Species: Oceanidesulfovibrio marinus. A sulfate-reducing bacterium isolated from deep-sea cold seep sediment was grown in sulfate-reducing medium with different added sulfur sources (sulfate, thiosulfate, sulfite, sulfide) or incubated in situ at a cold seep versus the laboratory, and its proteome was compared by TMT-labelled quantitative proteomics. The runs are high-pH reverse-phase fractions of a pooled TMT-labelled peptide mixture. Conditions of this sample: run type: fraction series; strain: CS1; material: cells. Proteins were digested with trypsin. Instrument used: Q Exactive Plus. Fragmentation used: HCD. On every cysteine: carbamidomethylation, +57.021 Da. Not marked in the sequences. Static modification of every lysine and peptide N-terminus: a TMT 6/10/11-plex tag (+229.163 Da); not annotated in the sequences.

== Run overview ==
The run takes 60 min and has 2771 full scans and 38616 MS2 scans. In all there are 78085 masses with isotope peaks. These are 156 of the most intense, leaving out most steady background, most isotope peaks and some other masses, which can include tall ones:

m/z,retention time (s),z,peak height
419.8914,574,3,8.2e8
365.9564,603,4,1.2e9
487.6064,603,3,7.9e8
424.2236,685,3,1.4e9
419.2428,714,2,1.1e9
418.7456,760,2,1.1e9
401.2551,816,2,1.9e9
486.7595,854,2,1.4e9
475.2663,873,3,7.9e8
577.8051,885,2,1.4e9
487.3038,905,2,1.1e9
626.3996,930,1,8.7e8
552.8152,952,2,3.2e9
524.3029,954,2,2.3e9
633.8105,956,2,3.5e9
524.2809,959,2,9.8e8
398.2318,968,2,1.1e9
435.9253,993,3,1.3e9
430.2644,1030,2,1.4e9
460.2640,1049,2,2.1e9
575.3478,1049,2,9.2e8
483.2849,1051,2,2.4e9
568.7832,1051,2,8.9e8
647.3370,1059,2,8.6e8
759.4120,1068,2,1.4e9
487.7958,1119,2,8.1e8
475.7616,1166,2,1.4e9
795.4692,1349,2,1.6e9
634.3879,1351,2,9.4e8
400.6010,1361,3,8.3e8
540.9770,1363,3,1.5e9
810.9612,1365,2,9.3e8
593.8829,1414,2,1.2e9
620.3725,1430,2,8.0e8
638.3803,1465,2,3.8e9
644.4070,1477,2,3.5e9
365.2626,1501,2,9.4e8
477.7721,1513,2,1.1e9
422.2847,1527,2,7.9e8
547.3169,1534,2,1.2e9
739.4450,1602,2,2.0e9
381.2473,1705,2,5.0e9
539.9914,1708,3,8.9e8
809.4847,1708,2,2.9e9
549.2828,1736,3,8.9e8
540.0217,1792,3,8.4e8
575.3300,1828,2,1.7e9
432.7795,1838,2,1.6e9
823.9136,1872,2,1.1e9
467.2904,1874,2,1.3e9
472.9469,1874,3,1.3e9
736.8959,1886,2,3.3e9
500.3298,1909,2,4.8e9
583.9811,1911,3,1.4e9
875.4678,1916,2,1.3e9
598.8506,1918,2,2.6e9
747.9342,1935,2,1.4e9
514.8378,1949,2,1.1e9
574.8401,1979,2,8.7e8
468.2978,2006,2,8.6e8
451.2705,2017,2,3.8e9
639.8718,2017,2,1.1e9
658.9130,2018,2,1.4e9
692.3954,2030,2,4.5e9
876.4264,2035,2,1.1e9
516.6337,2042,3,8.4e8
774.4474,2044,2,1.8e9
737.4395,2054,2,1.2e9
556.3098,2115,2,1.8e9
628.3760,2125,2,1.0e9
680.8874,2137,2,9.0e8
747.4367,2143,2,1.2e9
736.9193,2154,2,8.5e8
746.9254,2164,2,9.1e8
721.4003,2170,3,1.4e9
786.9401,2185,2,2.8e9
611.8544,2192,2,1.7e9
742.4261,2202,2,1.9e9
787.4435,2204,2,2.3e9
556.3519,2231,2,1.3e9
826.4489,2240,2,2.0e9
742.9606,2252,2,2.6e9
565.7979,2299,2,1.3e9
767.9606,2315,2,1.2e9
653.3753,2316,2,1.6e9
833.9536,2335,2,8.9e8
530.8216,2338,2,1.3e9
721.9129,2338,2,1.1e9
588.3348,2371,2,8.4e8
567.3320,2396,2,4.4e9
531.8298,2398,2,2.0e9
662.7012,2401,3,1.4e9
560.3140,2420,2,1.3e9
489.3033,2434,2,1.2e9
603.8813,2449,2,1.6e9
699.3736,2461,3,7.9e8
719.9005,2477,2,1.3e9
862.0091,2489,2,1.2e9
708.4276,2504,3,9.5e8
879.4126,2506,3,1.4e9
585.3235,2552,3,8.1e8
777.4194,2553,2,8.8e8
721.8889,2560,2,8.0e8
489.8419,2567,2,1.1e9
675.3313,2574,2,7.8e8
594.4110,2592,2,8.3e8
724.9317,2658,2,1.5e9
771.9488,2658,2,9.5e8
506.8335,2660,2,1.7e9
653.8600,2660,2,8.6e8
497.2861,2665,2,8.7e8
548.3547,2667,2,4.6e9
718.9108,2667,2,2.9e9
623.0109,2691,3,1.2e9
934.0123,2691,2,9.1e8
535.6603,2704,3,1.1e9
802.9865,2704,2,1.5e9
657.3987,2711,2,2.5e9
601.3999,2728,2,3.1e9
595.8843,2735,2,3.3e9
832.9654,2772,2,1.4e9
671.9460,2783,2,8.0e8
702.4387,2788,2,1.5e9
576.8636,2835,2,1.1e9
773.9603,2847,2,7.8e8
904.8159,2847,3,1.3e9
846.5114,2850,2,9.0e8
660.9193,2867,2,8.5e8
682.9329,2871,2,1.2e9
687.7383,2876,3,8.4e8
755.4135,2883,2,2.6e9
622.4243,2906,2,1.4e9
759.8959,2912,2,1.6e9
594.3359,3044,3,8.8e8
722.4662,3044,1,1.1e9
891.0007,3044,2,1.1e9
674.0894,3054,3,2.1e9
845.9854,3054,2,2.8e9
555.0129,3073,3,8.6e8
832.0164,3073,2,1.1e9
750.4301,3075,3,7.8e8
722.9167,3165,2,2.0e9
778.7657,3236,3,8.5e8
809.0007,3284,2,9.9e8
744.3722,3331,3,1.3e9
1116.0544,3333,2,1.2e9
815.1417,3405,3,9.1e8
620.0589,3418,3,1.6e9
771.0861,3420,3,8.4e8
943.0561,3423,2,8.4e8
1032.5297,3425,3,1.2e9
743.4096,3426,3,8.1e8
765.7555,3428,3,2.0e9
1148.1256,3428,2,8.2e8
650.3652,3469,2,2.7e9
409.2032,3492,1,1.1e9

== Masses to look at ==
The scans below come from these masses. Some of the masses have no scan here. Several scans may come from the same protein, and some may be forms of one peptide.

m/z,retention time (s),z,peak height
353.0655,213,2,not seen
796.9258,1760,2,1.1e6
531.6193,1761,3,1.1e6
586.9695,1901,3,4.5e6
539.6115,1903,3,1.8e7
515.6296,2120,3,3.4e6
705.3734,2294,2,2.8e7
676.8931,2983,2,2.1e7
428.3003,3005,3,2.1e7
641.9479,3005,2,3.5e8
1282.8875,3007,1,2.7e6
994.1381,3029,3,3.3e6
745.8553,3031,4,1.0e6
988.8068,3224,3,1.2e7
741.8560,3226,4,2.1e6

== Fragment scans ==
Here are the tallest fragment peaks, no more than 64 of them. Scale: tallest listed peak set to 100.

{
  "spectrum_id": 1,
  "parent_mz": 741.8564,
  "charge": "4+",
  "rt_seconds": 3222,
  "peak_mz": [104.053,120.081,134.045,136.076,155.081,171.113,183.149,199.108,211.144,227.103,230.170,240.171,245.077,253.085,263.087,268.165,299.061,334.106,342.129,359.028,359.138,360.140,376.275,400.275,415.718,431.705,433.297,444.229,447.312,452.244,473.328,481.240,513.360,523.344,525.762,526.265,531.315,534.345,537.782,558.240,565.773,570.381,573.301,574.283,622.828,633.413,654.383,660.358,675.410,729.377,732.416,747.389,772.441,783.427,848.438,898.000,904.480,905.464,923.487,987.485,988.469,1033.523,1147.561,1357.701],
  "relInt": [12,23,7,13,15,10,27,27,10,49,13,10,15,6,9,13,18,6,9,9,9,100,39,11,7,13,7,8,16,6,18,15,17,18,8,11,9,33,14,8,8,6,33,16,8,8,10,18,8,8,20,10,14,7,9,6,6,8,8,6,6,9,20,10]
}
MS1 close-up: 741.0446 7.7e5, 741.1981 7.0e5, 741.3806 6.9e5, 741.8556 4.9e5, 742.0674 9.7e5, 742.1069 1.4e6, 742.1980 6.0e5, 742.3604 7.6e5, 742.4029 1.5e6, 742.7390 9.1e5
Best match: AVMESTGQNPIPGIFGPGTYCPTPED
Est. probability: 99%
Alternatives: n/a
Source protein: ATP-dependent 6-phosphofructokinase (DQK91_12980, A0A6P1ZFX2)
Explained peaks:
m/z 104.053: immonium M
m/z 120.081: immonium F
m/z 134.045: y1
m/z 136.076: immonium Y
m/z 230.170: cleaved tag
m/z 245.077: y2-H2O
m/z 263.087: y2
m/z 268.165: int. IPG
m/z 342.129: y3-H2O
m/z 359.138: int. CPT
m/z 360.140: y3
m/z 400.275: b2
m/z 531.315: b3
m/z 558.240: y5
m/z 660.358: b4
m/z 729.377: b5-H2O
m/z 747.389: b5
m/z 848.438: b6
m/z 905.464: b7
m/z 1033.523: b8
m/z 1147.561: b9
m/z 1357.701: b11
Another precursor seems to contribute: IAGVSDMM[+15.9949]ALGM[+15.9949]EMFK/3 at m/z 741.04, with y1 376.275, y2 523.344, b4 570.381, y3 654.383, b6 772.441, y4 783.427, y6 987.485

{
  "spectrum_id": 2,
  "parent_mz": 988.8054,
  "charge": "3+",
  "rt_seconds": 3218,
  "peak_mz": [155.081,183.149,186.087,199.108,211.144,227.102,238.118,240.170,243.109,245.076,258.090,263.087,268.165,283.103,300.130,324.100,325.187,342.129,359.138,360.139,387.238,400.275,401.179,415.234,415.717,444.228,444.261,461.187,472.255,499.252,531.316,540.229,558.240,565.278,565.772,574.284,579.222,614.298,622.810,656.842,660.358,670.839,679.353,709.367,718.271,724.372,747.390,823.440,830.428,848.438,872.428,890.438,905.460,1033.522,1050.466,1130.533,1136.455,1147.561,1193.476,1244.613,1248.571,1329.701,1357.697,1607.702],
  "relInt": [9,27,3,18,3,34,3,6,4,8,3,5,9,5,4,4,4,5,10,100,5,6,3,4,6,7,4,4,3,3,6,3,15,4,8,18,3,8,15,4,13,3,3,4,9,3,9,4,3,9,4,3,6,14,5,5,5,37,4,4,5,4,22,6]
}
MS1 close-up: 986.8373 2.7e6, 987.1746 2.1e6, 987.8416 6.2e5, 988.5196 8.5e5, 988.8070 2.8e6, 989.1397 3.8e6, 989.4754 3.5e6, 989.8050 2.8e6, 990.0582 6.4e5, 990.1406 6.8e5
The same neutral mass as scan 1, in a different charge state and at about the same time. The peaks in common include scan 1's b6, b7, b8, b9, b11, y2, y3 and y5.
Best match: AVMESTGQNPIPGIFGPGTYCPTPED
Est. probability: 99%
Alternatives: n/a
Source protein: ATP-dependent 6-phosphofructokinase (DQK91_12980, A0A6P1ZFX2)
Explained peaks:
m/z 155.081: int. PG
m/z 183.149: int. PI-CO
m/z 186.087: int. GQ
m/z 199.108: int. PT
m/z 211.144: int. PI
m/z 227.102: int. PE
m/z 243.109: int. QN
m/z 245.076: y2-H2O
m/z 258.090: int. CP
m/z 263.087: y2
m/z 268.165: int. IPG
m/z 300.130: int. GQN
m/z 324.100: int. YC
m/z 325.187: int. NPI
m/z 342.129: y3-H2O
m/z 359.138: int. CPT
m/z 360.139: y3
m/z 400.275: b2
m/z 401.179: int. TGQN
m/z 415.234: int. PGIF
m/z 461.187: y4
m/z 472.255: int. PGIFG
m/z 531.316: b3
m/z 540.229: y5-H2O
m/z 558.240: y5
m/z 579.222: int. PGTYC
m/z 660.358: b4
m/z 718.271: y6
m/z 747.390: b5
m/z 830.428: b6-H2O
m/z 848.438: b6
m/z 905.460: b7
m/z 1033.522: b8
m/z 1130.533: b9-NH3
m/z 1136.455: y10
m/z 1147.561: b9
m/z 1193.476: y11
m/z 1244.613: b10
m/z 1329.701: a11
m/z 1357.697: b11
m/z 1607.702: y15

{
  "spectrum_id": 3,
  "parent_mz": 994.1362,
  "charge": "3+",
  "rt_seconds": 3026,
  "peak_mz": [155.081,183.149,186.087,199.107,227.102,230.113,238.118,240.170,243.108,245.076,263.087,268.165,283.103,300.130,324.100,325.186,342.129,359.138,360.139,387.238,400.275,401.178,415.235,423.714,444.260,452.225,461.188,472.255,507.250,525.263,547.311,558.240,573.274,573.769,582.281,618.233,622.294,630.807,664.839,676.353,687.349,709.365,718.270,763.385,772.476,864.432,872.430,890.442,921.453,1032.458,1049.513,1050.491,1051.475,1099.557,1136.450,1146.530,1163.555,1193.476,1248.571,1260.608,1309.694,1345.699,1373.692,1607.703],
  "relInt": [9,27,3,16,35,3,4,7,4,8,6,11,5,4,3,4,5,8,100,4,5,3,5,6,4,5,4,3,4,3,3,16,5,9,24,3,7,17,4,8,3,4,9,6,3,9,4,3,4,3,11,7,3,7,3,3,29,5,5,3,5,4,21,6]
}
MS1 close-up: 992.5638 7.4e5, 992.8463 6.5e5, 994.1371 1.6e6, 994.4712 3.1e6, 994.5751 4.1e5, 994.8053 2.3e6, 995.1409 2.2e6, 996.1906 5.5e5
Compared with scan 1, this peptide measures about 15.99 Da heavier. Recurring here: that scan's b2, y2, y3 and y5. Moved by the same mass: scan 1's b3 to 547.311, b4 to 676.353, b5 to 763.385, b6 to 864.432, b7 to 921.453.
Best match: AVM[+15.9949]ESTGQNPIPGIFGPGTYCPTPED
Est. probability: 99%
Alternatives: n/a
Source protein: ATP-dependent 6-phosphofructokinase (DQK91_12980, A0A6P1ZFX2)
Explained peaks:
m/z 155.081: int. PG
m/z 186.087: int. GQ
m/z 199.107: int. PT
m/z 227.102: int. PE
m/z 243.108: int. QN
m/z 245.076: y2-H2O
m/z 263.087: y2
m/z 268.165: int. IPG
m/z 300.130: int. GQN
m/z 324.100: int. YC
m/z 325.186: int. NPI
m/z 342.129: y3-H2O
m/z 359.138: int. CPT
m/z 360.139: y3
m/z 400.275: b2
m/z 401.178: int. TGQN
m/z 415.235: int. PGIF
m/z 461.188: y4
m/z 472.255: int. PGIFG
m/z 547.311: b3
m/z 558.240: y5
m/z 676.353: b4
m/z 718.270: y6
m/z 763.385: b5
m/z 864.432: b6
m/z 921.453: b7
m/z 1049.513: b8
m/z 1099.557: b9-CH4SO
m/z 1136.450: y10
m/z 1146.530: b9-NH3
m/z 1163.555: b9
m/z 1193.476: y11
m/z 1260.608: b10
m/z 1309.694: b11-CH4SO
m/z 1345.699: a11
m/z 1373.692: b11
m/z 1607.703: y15

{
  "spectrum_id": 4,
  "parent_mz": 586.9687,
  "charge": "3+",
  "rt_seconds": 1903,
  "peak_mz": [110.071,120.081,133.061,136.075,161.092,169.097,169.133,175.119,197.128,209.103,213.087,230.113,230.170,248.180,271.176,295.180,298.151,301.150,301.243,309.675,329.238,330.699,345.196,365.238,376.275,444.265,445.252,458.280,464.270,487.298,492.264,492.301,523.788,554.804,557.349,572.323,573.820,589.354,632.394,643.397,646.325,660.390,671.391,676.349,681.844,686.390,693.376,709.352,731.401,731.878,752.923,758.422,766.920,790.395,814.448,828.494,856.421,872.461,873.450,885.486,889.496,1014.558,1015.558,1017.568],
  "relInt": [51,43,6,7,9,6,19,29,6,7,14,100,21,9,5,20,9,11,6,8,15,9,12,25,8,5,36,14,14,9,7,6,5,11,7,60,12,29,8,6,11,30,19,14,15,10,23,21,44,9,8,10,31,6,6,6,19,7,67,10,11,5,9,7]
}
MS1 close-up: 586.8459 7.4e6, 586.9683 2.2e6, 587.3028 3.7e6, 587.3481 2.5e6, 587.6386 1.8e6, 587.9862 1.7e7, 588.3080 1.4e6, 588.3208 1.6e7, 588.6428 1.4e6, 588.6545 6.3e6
Best match: VYCGFLGQHAVHAA
Est. probability: 85%
Alternatives: n/a
Source protein: ATP-dependent 6-phosphofructokinase (DQK91_12980, A0A6P1ZFX2)
Explained peaks:
m/z 110.071: immonium H
m/z 120.081: immonium F
m/z 136.075: immonium Y
m/z 161.092: y2
m/z 230.170: cleaved tag
m/z 298.151: y3
m/z 301.243: a1
m/z 329.238: b1
m/z 492.301: b2
m/z 646.325: b9++
m/z 681.844: b10++
m/z 709.352: b4
m/z 790.395: y8
m/z 856.421: b5

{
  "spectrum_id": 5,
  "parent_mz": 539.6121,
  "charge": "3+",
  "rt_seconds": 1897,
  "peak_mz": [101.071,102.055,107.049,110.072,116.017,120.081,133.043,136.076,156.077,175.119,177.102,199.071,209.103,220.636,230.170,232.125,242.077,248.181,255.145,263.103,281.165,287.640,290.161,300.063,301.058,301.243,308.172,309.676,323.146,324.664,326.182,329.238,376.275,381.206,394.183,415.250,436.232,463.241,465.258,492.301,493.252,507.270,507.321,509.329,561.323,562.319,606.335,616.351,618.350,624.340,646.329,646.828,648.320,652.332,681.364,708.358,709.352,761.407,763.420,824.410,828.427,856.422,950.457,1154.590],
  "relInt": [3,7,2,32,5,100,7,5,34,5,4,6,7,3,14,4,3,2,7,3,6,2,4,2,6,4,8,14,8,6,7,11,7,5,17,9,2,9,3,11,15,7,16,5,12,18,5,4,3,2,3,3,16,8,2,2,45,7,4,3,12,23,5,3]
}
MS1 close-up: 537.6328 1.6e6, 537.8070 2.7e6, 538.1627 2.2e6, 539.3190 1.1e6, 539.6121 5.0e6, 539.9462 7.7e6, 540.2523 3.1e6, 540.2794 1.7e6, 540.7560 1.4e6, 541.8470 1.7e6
Compared with scan 4, this peptide measures about 142.07 Da lighter. The two peak together, so the shorter may have broken off the longer in the ion source. The peaks in common include scan 4's b1, b2, b4, b5 and b9++. Shifted by that mass: scan 4's y3 to 156.077 (y1 here), y8 to 648.320 (y6 here).
Best match: VYCGFLGQHAVH
Est. probability: 99%
Alternatives: n/a
Source protein: ATP-dependent 6-phosphofructokinase (DQK91_12980, A0A6P1ZFX2)
Explained peaks:
m/z 101.071: immonium Q
m/z 110.072: immonium H
m/z 120.081: immonium F
m/z 133.043: immonium C(cam)
m/z 136.076: immonium Y
m/z 156.077: y1
m/z 209.103: int. HA
m/z 230.170: cleaved tag
m/z 232.125: y4++
m/z 255.145: y2
m/z 287.640: y5-NH3++
m/z 301.243: a1
m/z 308.172: y3-H2O
m/z 323.146: int. GQH
m/z 324.664: y6++
m/z 326.182: y3
m/z 329.238: b1
m/z 381.206: y7++
m/z 394.183: int. GQHA
m/z 436.232: int. LGQH
m/z 463.241: y4
m/z 492.301: b2
m/z 624.340: a3
m/z 646.329: b9++
m/z 646.828: b9++ 13C
m/z 648.320: y6
m/z 652.332: b3
m/z 681.364: a4
m/z 709.352: b4
m/z 761.407: y7
m/z 828.427: a5
m/z 856.422: b5
m/z 1154.590: b8

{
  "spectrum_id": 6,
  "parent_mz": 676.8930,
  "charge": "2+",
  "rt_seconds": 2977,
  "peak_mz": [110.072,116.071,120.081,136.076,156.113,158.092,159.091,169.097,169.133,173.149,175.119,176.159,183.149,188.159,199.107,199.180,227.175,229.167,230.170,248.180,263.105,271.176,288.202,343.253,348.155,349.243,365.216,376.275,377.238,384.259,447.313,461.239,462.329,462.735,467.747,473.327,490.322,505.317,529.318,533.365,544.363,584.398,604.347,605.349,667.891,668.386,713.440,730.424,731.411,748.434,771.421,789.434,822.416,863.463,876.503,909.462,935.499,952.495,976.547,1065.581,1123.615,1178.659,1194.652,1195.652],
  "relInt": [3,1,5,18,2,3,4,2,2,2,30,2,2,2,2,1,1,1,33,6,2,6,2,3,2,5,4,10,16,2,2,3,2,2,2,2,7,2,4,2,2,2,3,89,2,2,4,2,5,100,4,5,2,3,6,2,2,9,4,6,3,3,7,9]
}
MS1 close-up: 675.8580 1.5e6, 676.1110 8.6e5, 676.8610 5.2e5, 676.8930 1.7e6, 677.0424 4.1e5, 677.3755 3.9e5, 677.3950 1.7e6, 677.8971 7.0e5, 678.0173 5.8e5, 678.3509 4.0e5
Best match: FIDPSYIIR
Est. probability: 99%
Alternatives: n/a
Source protein: ATP-dependent 6-phosphofructokinase (DQK91_12980, A0A6P1ZFX2)
Explained peaks:
m/z 120.081: immonium F
m/z 136.076: immonium Y
m/z 158.092: y1-NH3
m/z 175.119: y1
m/z 199.180: int. II-CO
m/z 227.175: int. II
m/z 230.170: cleaved tag
m/z 271.176: y2-NH3
m/z 288.202: y2
m/z 348.155: int. PSY
m/z 349.243: a1
m/z 377.238: b1
m/z 384.259: y3-NH3
m/z 461.239: int. PSYI
m/z 462.329: a2
m/z 490.322: b2
m/z 605.349: b3
m/z 667.891: parent-H2O++
m/z 668.386: parent-H2O++ 13C
m/z 730.424: y6-H2O
m/z 731.411: y6-NH3
m/z 748.434: y6
m/z 771.421: b5-H2O
m/z 789.434: b5
m/z 863.463: y7
m/z 952.495: b6
m/z 976.547: y8
m/z 1065.581: b7
m/z 1178.659: b8

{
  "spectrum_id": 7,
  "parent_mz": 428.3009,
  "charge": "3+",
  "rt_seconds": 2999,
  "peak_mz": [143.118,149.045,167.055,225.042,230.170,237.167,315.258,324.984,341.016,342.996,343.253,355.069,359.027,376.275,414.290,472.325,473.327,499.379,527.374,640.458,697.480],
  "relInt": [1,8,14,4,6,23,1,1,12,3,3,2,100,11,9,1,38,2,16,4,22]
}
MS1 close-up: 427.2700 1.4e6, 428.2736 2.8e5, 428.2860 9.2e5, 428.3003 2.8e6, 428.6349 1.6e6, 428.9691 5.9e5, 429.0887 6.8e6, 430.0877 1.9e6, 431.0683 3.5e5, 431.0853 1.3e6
Best match: IAIIGIPK
Est. probability: 99%
Alternatives: n/a
Source protein: ATP-dependent 6-phosphofructokinase (DQK91_12980, A0A6P1ZFX2)
Explained peaks:
m/z 230.170: cleaved tag
m/z 237.167: y2++
m/z 315.258: a1
m/z 343.253: b1
m/z 376.275: y1
m/z 414.290: b2
m/z 473.327: y2
m/z 499.379: a3
m/z 527.374: b3
m/z 640.458: b4
m/z 697.480: b5

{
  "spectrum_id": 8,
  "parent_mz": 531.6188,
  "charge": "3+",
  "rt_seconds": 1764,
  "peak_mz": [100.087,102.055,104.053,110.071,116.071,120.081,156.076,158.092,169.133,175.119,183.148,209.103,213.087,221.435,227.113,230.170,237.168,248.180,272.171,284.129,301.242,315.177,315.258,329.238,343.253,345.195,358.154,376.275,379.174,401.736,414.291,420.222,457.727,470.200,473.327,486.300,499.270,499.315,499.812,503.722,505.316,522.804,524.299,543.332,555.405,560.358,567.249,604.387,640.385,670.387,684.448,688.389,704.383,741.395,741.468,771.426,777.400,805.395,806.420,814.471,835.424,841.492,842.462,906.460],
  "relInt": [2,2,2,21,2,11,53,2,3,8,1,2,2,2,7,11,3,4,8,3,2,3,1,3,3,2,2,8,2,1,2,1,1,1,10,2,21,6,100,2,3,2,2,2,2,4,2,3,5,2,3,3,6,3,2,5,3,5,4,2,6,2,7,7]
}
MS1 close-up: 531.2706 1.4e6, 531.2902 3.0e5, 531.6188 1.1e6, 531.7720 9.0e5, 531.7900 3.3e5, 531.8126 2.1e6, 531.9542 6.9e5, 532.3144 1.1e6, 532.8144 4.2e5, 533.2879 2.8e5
Best match: ALEM[+15.9949]DPMSPK
Est. probability: 90%
Alternatives: n/a
Source protein: Tetratricopeptide repeat protein (E8L03_14935, A0ABX6NHW4)
Explained peaks:
m/z 102.055: immonium E
m/z 104.053: immonium M
m/z 230.170: cleaved tag
m/z 237.168: y2++
m/z 272.171: y3-NH3++
m/z 376.275: y1
m/z 414.291: b2
m/z 473.327: y2
m/z 543.332: b3
m/z 560.358: y3
m/z 741.395: b5-CH4SO
m/z 771.426: y5-NH3
m/z 777.400: a5
m/z 805.395: b5

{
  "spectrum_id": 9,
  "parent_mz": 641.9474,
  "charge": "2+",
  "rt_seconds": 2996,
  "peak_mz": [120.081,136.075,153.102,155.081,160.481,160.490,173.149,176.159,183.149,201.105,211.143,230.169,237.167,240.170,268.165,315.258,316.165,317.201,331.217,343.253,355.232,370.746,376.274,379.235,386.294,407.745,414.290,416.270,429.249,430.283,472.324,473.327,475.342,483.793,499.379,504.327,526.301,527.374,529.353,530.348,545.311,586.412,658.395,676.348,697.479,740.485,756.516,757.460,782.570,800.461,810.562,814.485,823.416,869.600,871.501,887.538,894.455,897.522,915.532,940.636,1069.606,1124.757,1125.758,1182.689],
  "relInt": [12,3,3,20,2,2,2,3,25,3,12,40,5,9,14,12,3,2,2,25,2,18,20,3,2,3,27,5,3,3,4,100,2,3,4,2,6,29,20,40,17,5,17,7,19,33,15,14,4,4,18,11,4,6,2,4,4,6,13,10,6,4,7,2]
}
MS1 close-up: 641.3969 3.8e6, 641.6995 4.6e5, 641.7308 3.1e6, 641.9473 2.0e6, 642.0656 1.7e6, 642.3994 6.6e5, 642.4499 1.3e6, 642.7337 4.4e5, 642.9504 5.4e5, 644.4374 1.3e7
Same neutral mass as scan 7, in a different charge state and at about the same time. Shared peaks include scan 7's b1, b2, b3, b5, y1 and y2.
Best match: IAIIGIPK
Est. probability: 99%
Alternatives: n/a
Source protein: ATP-dependent 6-phosphofructokinase (DQK91_12980, A0A6P1ZFX2)
Explained peaks:
m/z 183.149: int. IP-CO
m/z 211.143: int. IP
m/z 230.169: cleaved tag
m/z 268.165: int. GIP
m/z 315.258: a1
m/z 343.253: b1
m/z 355.232: int. AIIG
m/z 376.274: y1
m/z 386.294: a2
m/z 414.290: b2
m/z 473.327: y2
m/z 499.379: a3
m/z 527.374: b3
m/z 586.412: y3
m/z 697.479: b5
m/z 756.516: y5
m/z 782.570: a6
m/z 810.562: b6
m/z 869.600: y6
m/z 940.636: y7

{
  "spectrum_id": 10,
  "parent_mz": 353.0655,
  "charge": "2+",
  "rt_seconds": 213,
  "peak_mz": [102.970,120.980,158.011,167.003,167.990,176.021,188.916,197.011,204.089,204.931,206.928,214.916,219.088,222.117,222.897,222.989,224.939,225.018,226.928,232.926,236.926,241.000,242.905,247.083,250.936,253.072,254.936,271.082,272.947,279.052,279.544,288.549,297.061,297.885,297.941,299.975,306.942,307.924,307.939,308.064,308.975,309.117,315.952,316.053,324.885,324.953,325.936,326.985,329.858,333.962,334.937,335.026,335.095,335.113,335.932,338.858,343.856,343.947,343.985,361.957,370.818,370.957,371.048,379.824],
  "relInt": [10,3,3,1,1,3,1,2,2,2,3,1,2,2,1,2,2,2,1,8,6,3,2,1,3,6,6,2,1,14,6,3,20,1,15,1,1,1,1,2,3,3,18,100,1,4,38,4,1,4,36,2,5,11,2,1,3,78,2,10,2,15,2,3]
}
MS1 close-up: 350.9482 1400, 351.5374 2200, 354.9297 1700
Best match: not identified

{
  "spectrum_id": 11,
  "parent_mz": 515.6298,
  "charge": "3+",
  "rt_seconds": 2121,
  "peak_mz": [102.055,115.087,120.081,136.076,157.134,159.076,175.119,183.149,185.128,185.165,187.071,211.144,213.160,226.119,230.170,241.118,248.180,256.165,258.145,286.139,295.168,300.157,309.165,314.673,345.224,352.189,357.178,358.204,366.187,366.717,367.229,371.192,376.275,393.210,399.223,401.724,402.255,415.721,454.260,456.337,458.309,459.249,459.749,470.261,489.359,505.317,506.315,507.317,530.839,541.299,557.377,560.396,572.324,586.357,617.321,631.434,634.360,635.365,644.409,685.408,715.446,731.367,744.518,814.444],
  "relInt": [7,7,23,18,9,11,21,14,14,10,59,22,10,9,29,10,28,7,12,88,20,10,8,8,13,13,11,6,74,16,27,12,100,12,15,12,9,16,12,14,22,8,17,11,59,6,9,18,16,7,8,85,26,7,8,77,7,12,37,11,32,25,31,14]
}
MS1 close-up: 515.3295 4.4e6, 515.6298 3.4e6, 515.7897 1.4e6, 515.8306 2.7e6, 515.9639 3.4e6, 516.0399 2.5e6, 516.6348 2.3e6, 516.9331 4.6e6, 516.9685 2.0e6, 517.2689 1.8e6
Best match: HSYNVASVLGIR
Est. probability: 99%
Alternatives: n/a
Source protein: ATP-dependent 6-phosphofructokinase (DQK91_12980, A0A6P1ZFX2)
Explained peaks:
m/z 136.076: immonium Y
m/z 175.119: y1
m/z 230.170: cleaved tag
m/z 258.145: int. VAS
m/z 300.157: b3-H2O++
m/z 309.165: b3++
m/z 345.224: y3
m/z 357.178: b4-H2O++
m/z 366.187: b4++
m/z 367.229: b1
m/z 415.721: b5++
m/z 454.260: b2
m/z 458.309: y4
m/z 557.377: y5
m/z 617.321: b3
m/z 644.409: y6
m/z 715.446: y7
m/z 731.367: b4

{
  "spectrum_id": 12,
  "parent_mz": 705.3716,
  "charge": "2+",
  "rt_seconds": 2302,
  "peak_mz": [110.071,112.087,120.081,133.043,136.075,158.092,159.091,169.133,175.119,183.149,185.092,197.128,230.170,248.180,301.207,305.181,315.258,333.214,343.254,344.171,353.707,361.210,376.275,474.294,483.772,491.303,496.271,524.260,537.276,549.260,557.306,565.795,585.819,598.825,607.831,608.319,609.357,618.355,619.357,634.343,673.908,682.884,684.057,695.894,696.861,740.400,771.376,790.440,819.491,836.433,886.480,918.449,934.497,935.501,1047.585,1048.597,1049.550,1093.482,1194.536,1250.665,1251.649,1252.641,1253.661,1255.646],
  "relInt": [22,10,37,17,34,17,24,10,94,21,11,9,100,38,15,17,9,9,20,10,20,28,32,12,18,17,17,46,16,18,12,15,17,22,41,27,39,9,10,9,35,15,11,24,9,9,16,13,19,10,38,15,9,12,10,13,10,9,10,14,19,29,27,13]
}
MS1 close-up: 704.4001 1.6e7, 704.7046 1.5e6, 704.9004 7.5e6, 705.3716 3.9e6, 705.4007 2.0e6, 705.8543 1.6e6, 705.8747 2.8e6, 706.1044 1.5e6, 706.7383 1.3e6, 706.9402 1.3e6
Best match: LNINSDYWR
Est. probability: 95%
Alternatives: n/a
Source protein: ATP-dependent 6-phosphofructokinase (DQK91_12980, A0A6P1ZFX2)
Explained peaks:
m/z 112.087: immonium R-NH3
m/z 136.075: immonium Y
m/z 158.092: y1-NH3
m/z 159.091: immonium W
m/z 175.119: y1
m/z 230.170: cleaved tag
m/z 315.258: a1
m/z 343.254: b1
m/z 344.171: y2-NH3
m/z 524.260: y3
m/z 696.861: parent-NH3++
m/z 886.480: b6
m/z 1049.550: b7

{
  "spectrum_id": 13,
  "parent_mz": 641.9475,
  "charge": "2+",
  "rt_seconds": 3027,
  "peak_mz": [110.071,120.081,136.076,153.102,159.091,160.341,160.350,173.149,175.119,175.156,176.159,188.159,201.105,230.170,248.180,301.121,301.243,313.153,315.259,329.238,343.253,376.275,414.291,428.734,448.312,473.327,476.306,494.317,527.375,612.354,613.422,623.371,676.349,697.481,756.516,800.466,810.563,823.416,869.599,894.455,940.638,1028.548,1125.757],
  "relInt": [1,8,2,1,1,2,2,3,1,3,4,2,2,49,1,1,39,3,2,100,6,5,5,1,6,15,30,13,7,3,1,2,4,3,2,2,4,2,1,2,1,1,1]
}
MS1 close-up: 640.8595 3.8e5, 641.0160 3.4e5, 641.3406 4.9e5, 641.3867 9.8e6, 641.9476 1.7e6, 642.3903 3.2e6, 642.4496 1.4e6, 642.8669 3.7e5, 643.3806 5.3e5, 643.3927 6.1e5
Same precursor as scan 9. Shared peaks include scan 9's b3, b5, b6, y1, y2, y5, y6 and y7.
Best match: IAIIGIPK
Est. probability: 90%
Alternatives: n/a
Source protein: ATP-dependent 6-phosphofructokinase (DQK91_12980, A0A6P1ZFX2)
Explained peaks:
m/z 230.170: cleaved tag
m/z 315.259: a1
m/z 343.253: b1
m/z 376.275: y1
m/z 414.291: b2
m/z 473.327: y2
m/z 527.375: b3
m/z 697.481: b5
m/z 756.516: y5
m/z 810.563: b6
m/z 869.599: y6
m/z 940.638: y7

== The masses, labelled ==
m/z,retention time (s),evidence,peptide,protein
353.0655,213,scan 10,unknown,-
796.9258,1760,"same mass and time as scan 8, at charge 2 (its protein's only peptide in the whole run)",ALEM[+15.9949]DPMSPK,Tetratricopeptide repeat protein (A0ABX6NHW4) (rests on one peptide)
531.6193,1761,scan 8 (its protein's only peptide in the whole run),ALEM[+15.9949]DPMSPK,Tetratricopeptide repeat protein (A0ABX6NHW4) (rests on one peptide)
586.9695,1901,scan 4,VYCGFLGQHAVHAA,ATP-dependent 6-phosphofructokinase (A0A6P1ZFX2)
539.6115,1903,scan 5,VYCGFLGQHAVH,ATP-dependent 6-phosphofructokinase (A0A6P1ZFX2)
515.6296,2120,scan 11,HSYNVASVLGIR,ATP-dependent 6-phosphofructokinase (A0A6P1ZFX2)
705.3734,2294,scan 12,LNINSDYWR,ATP-dependent 6-phosphofructokinase (A0A6P1ZFX2)
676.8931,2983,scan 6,FIDPSYIIR,ATP-dependent 6-phosphofructokinase (A0A6P1ZFX2)
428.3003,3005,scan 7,IAIIGIPK,ATP-dependent 6-phosphofructokinase (A0A6P1ZFX2)
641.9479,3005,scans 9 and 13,IAIIGIPK,ATP-dependent 6-phosphofructokinase (A0A6P1ZFX2)
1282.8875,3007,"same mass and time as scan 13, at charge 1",IAIIGIPK,ATP-dependent 6-phosphofructokinase (A0A6P1ZFX2)
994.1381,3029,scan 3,AVM[+15.9949]ESTGQNPIPGIFGPGTYCPTPED,ATP-dependent 6-phosphofructokinase (A0A6P1ZFX2)
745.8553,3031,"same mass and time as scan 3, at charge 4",AVM[+15.9949]ESTGQNPIPGIFGPGTYCPTPED,ATP-dependent 6-phosphofructokinase (A0A6P1ZFX2)
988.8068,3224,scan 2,AVMESTGQNPIPGIFGPGTYCPTPED,ATP-dependent 6-phosphofructokinase (A0A6P1ZFX2)
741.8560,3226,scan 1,AVMESTGQNPIPGIFGPGTYCPTPED,ATP-dependent 6-phosphofructokinase (A0A6P1ZFX2)

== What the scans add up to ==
- Scans 1, 2, 3, 4, 5, 6, 7, 9, 11, 12 and 13: 7 peptides of ATP-dependent 6-phosphofructokinase (DQK91_12980, A0A6P1ZFX2). These scans cover residues 104-115, 198-205, 354-362, 372-385 and 416-450 of its 450 residues.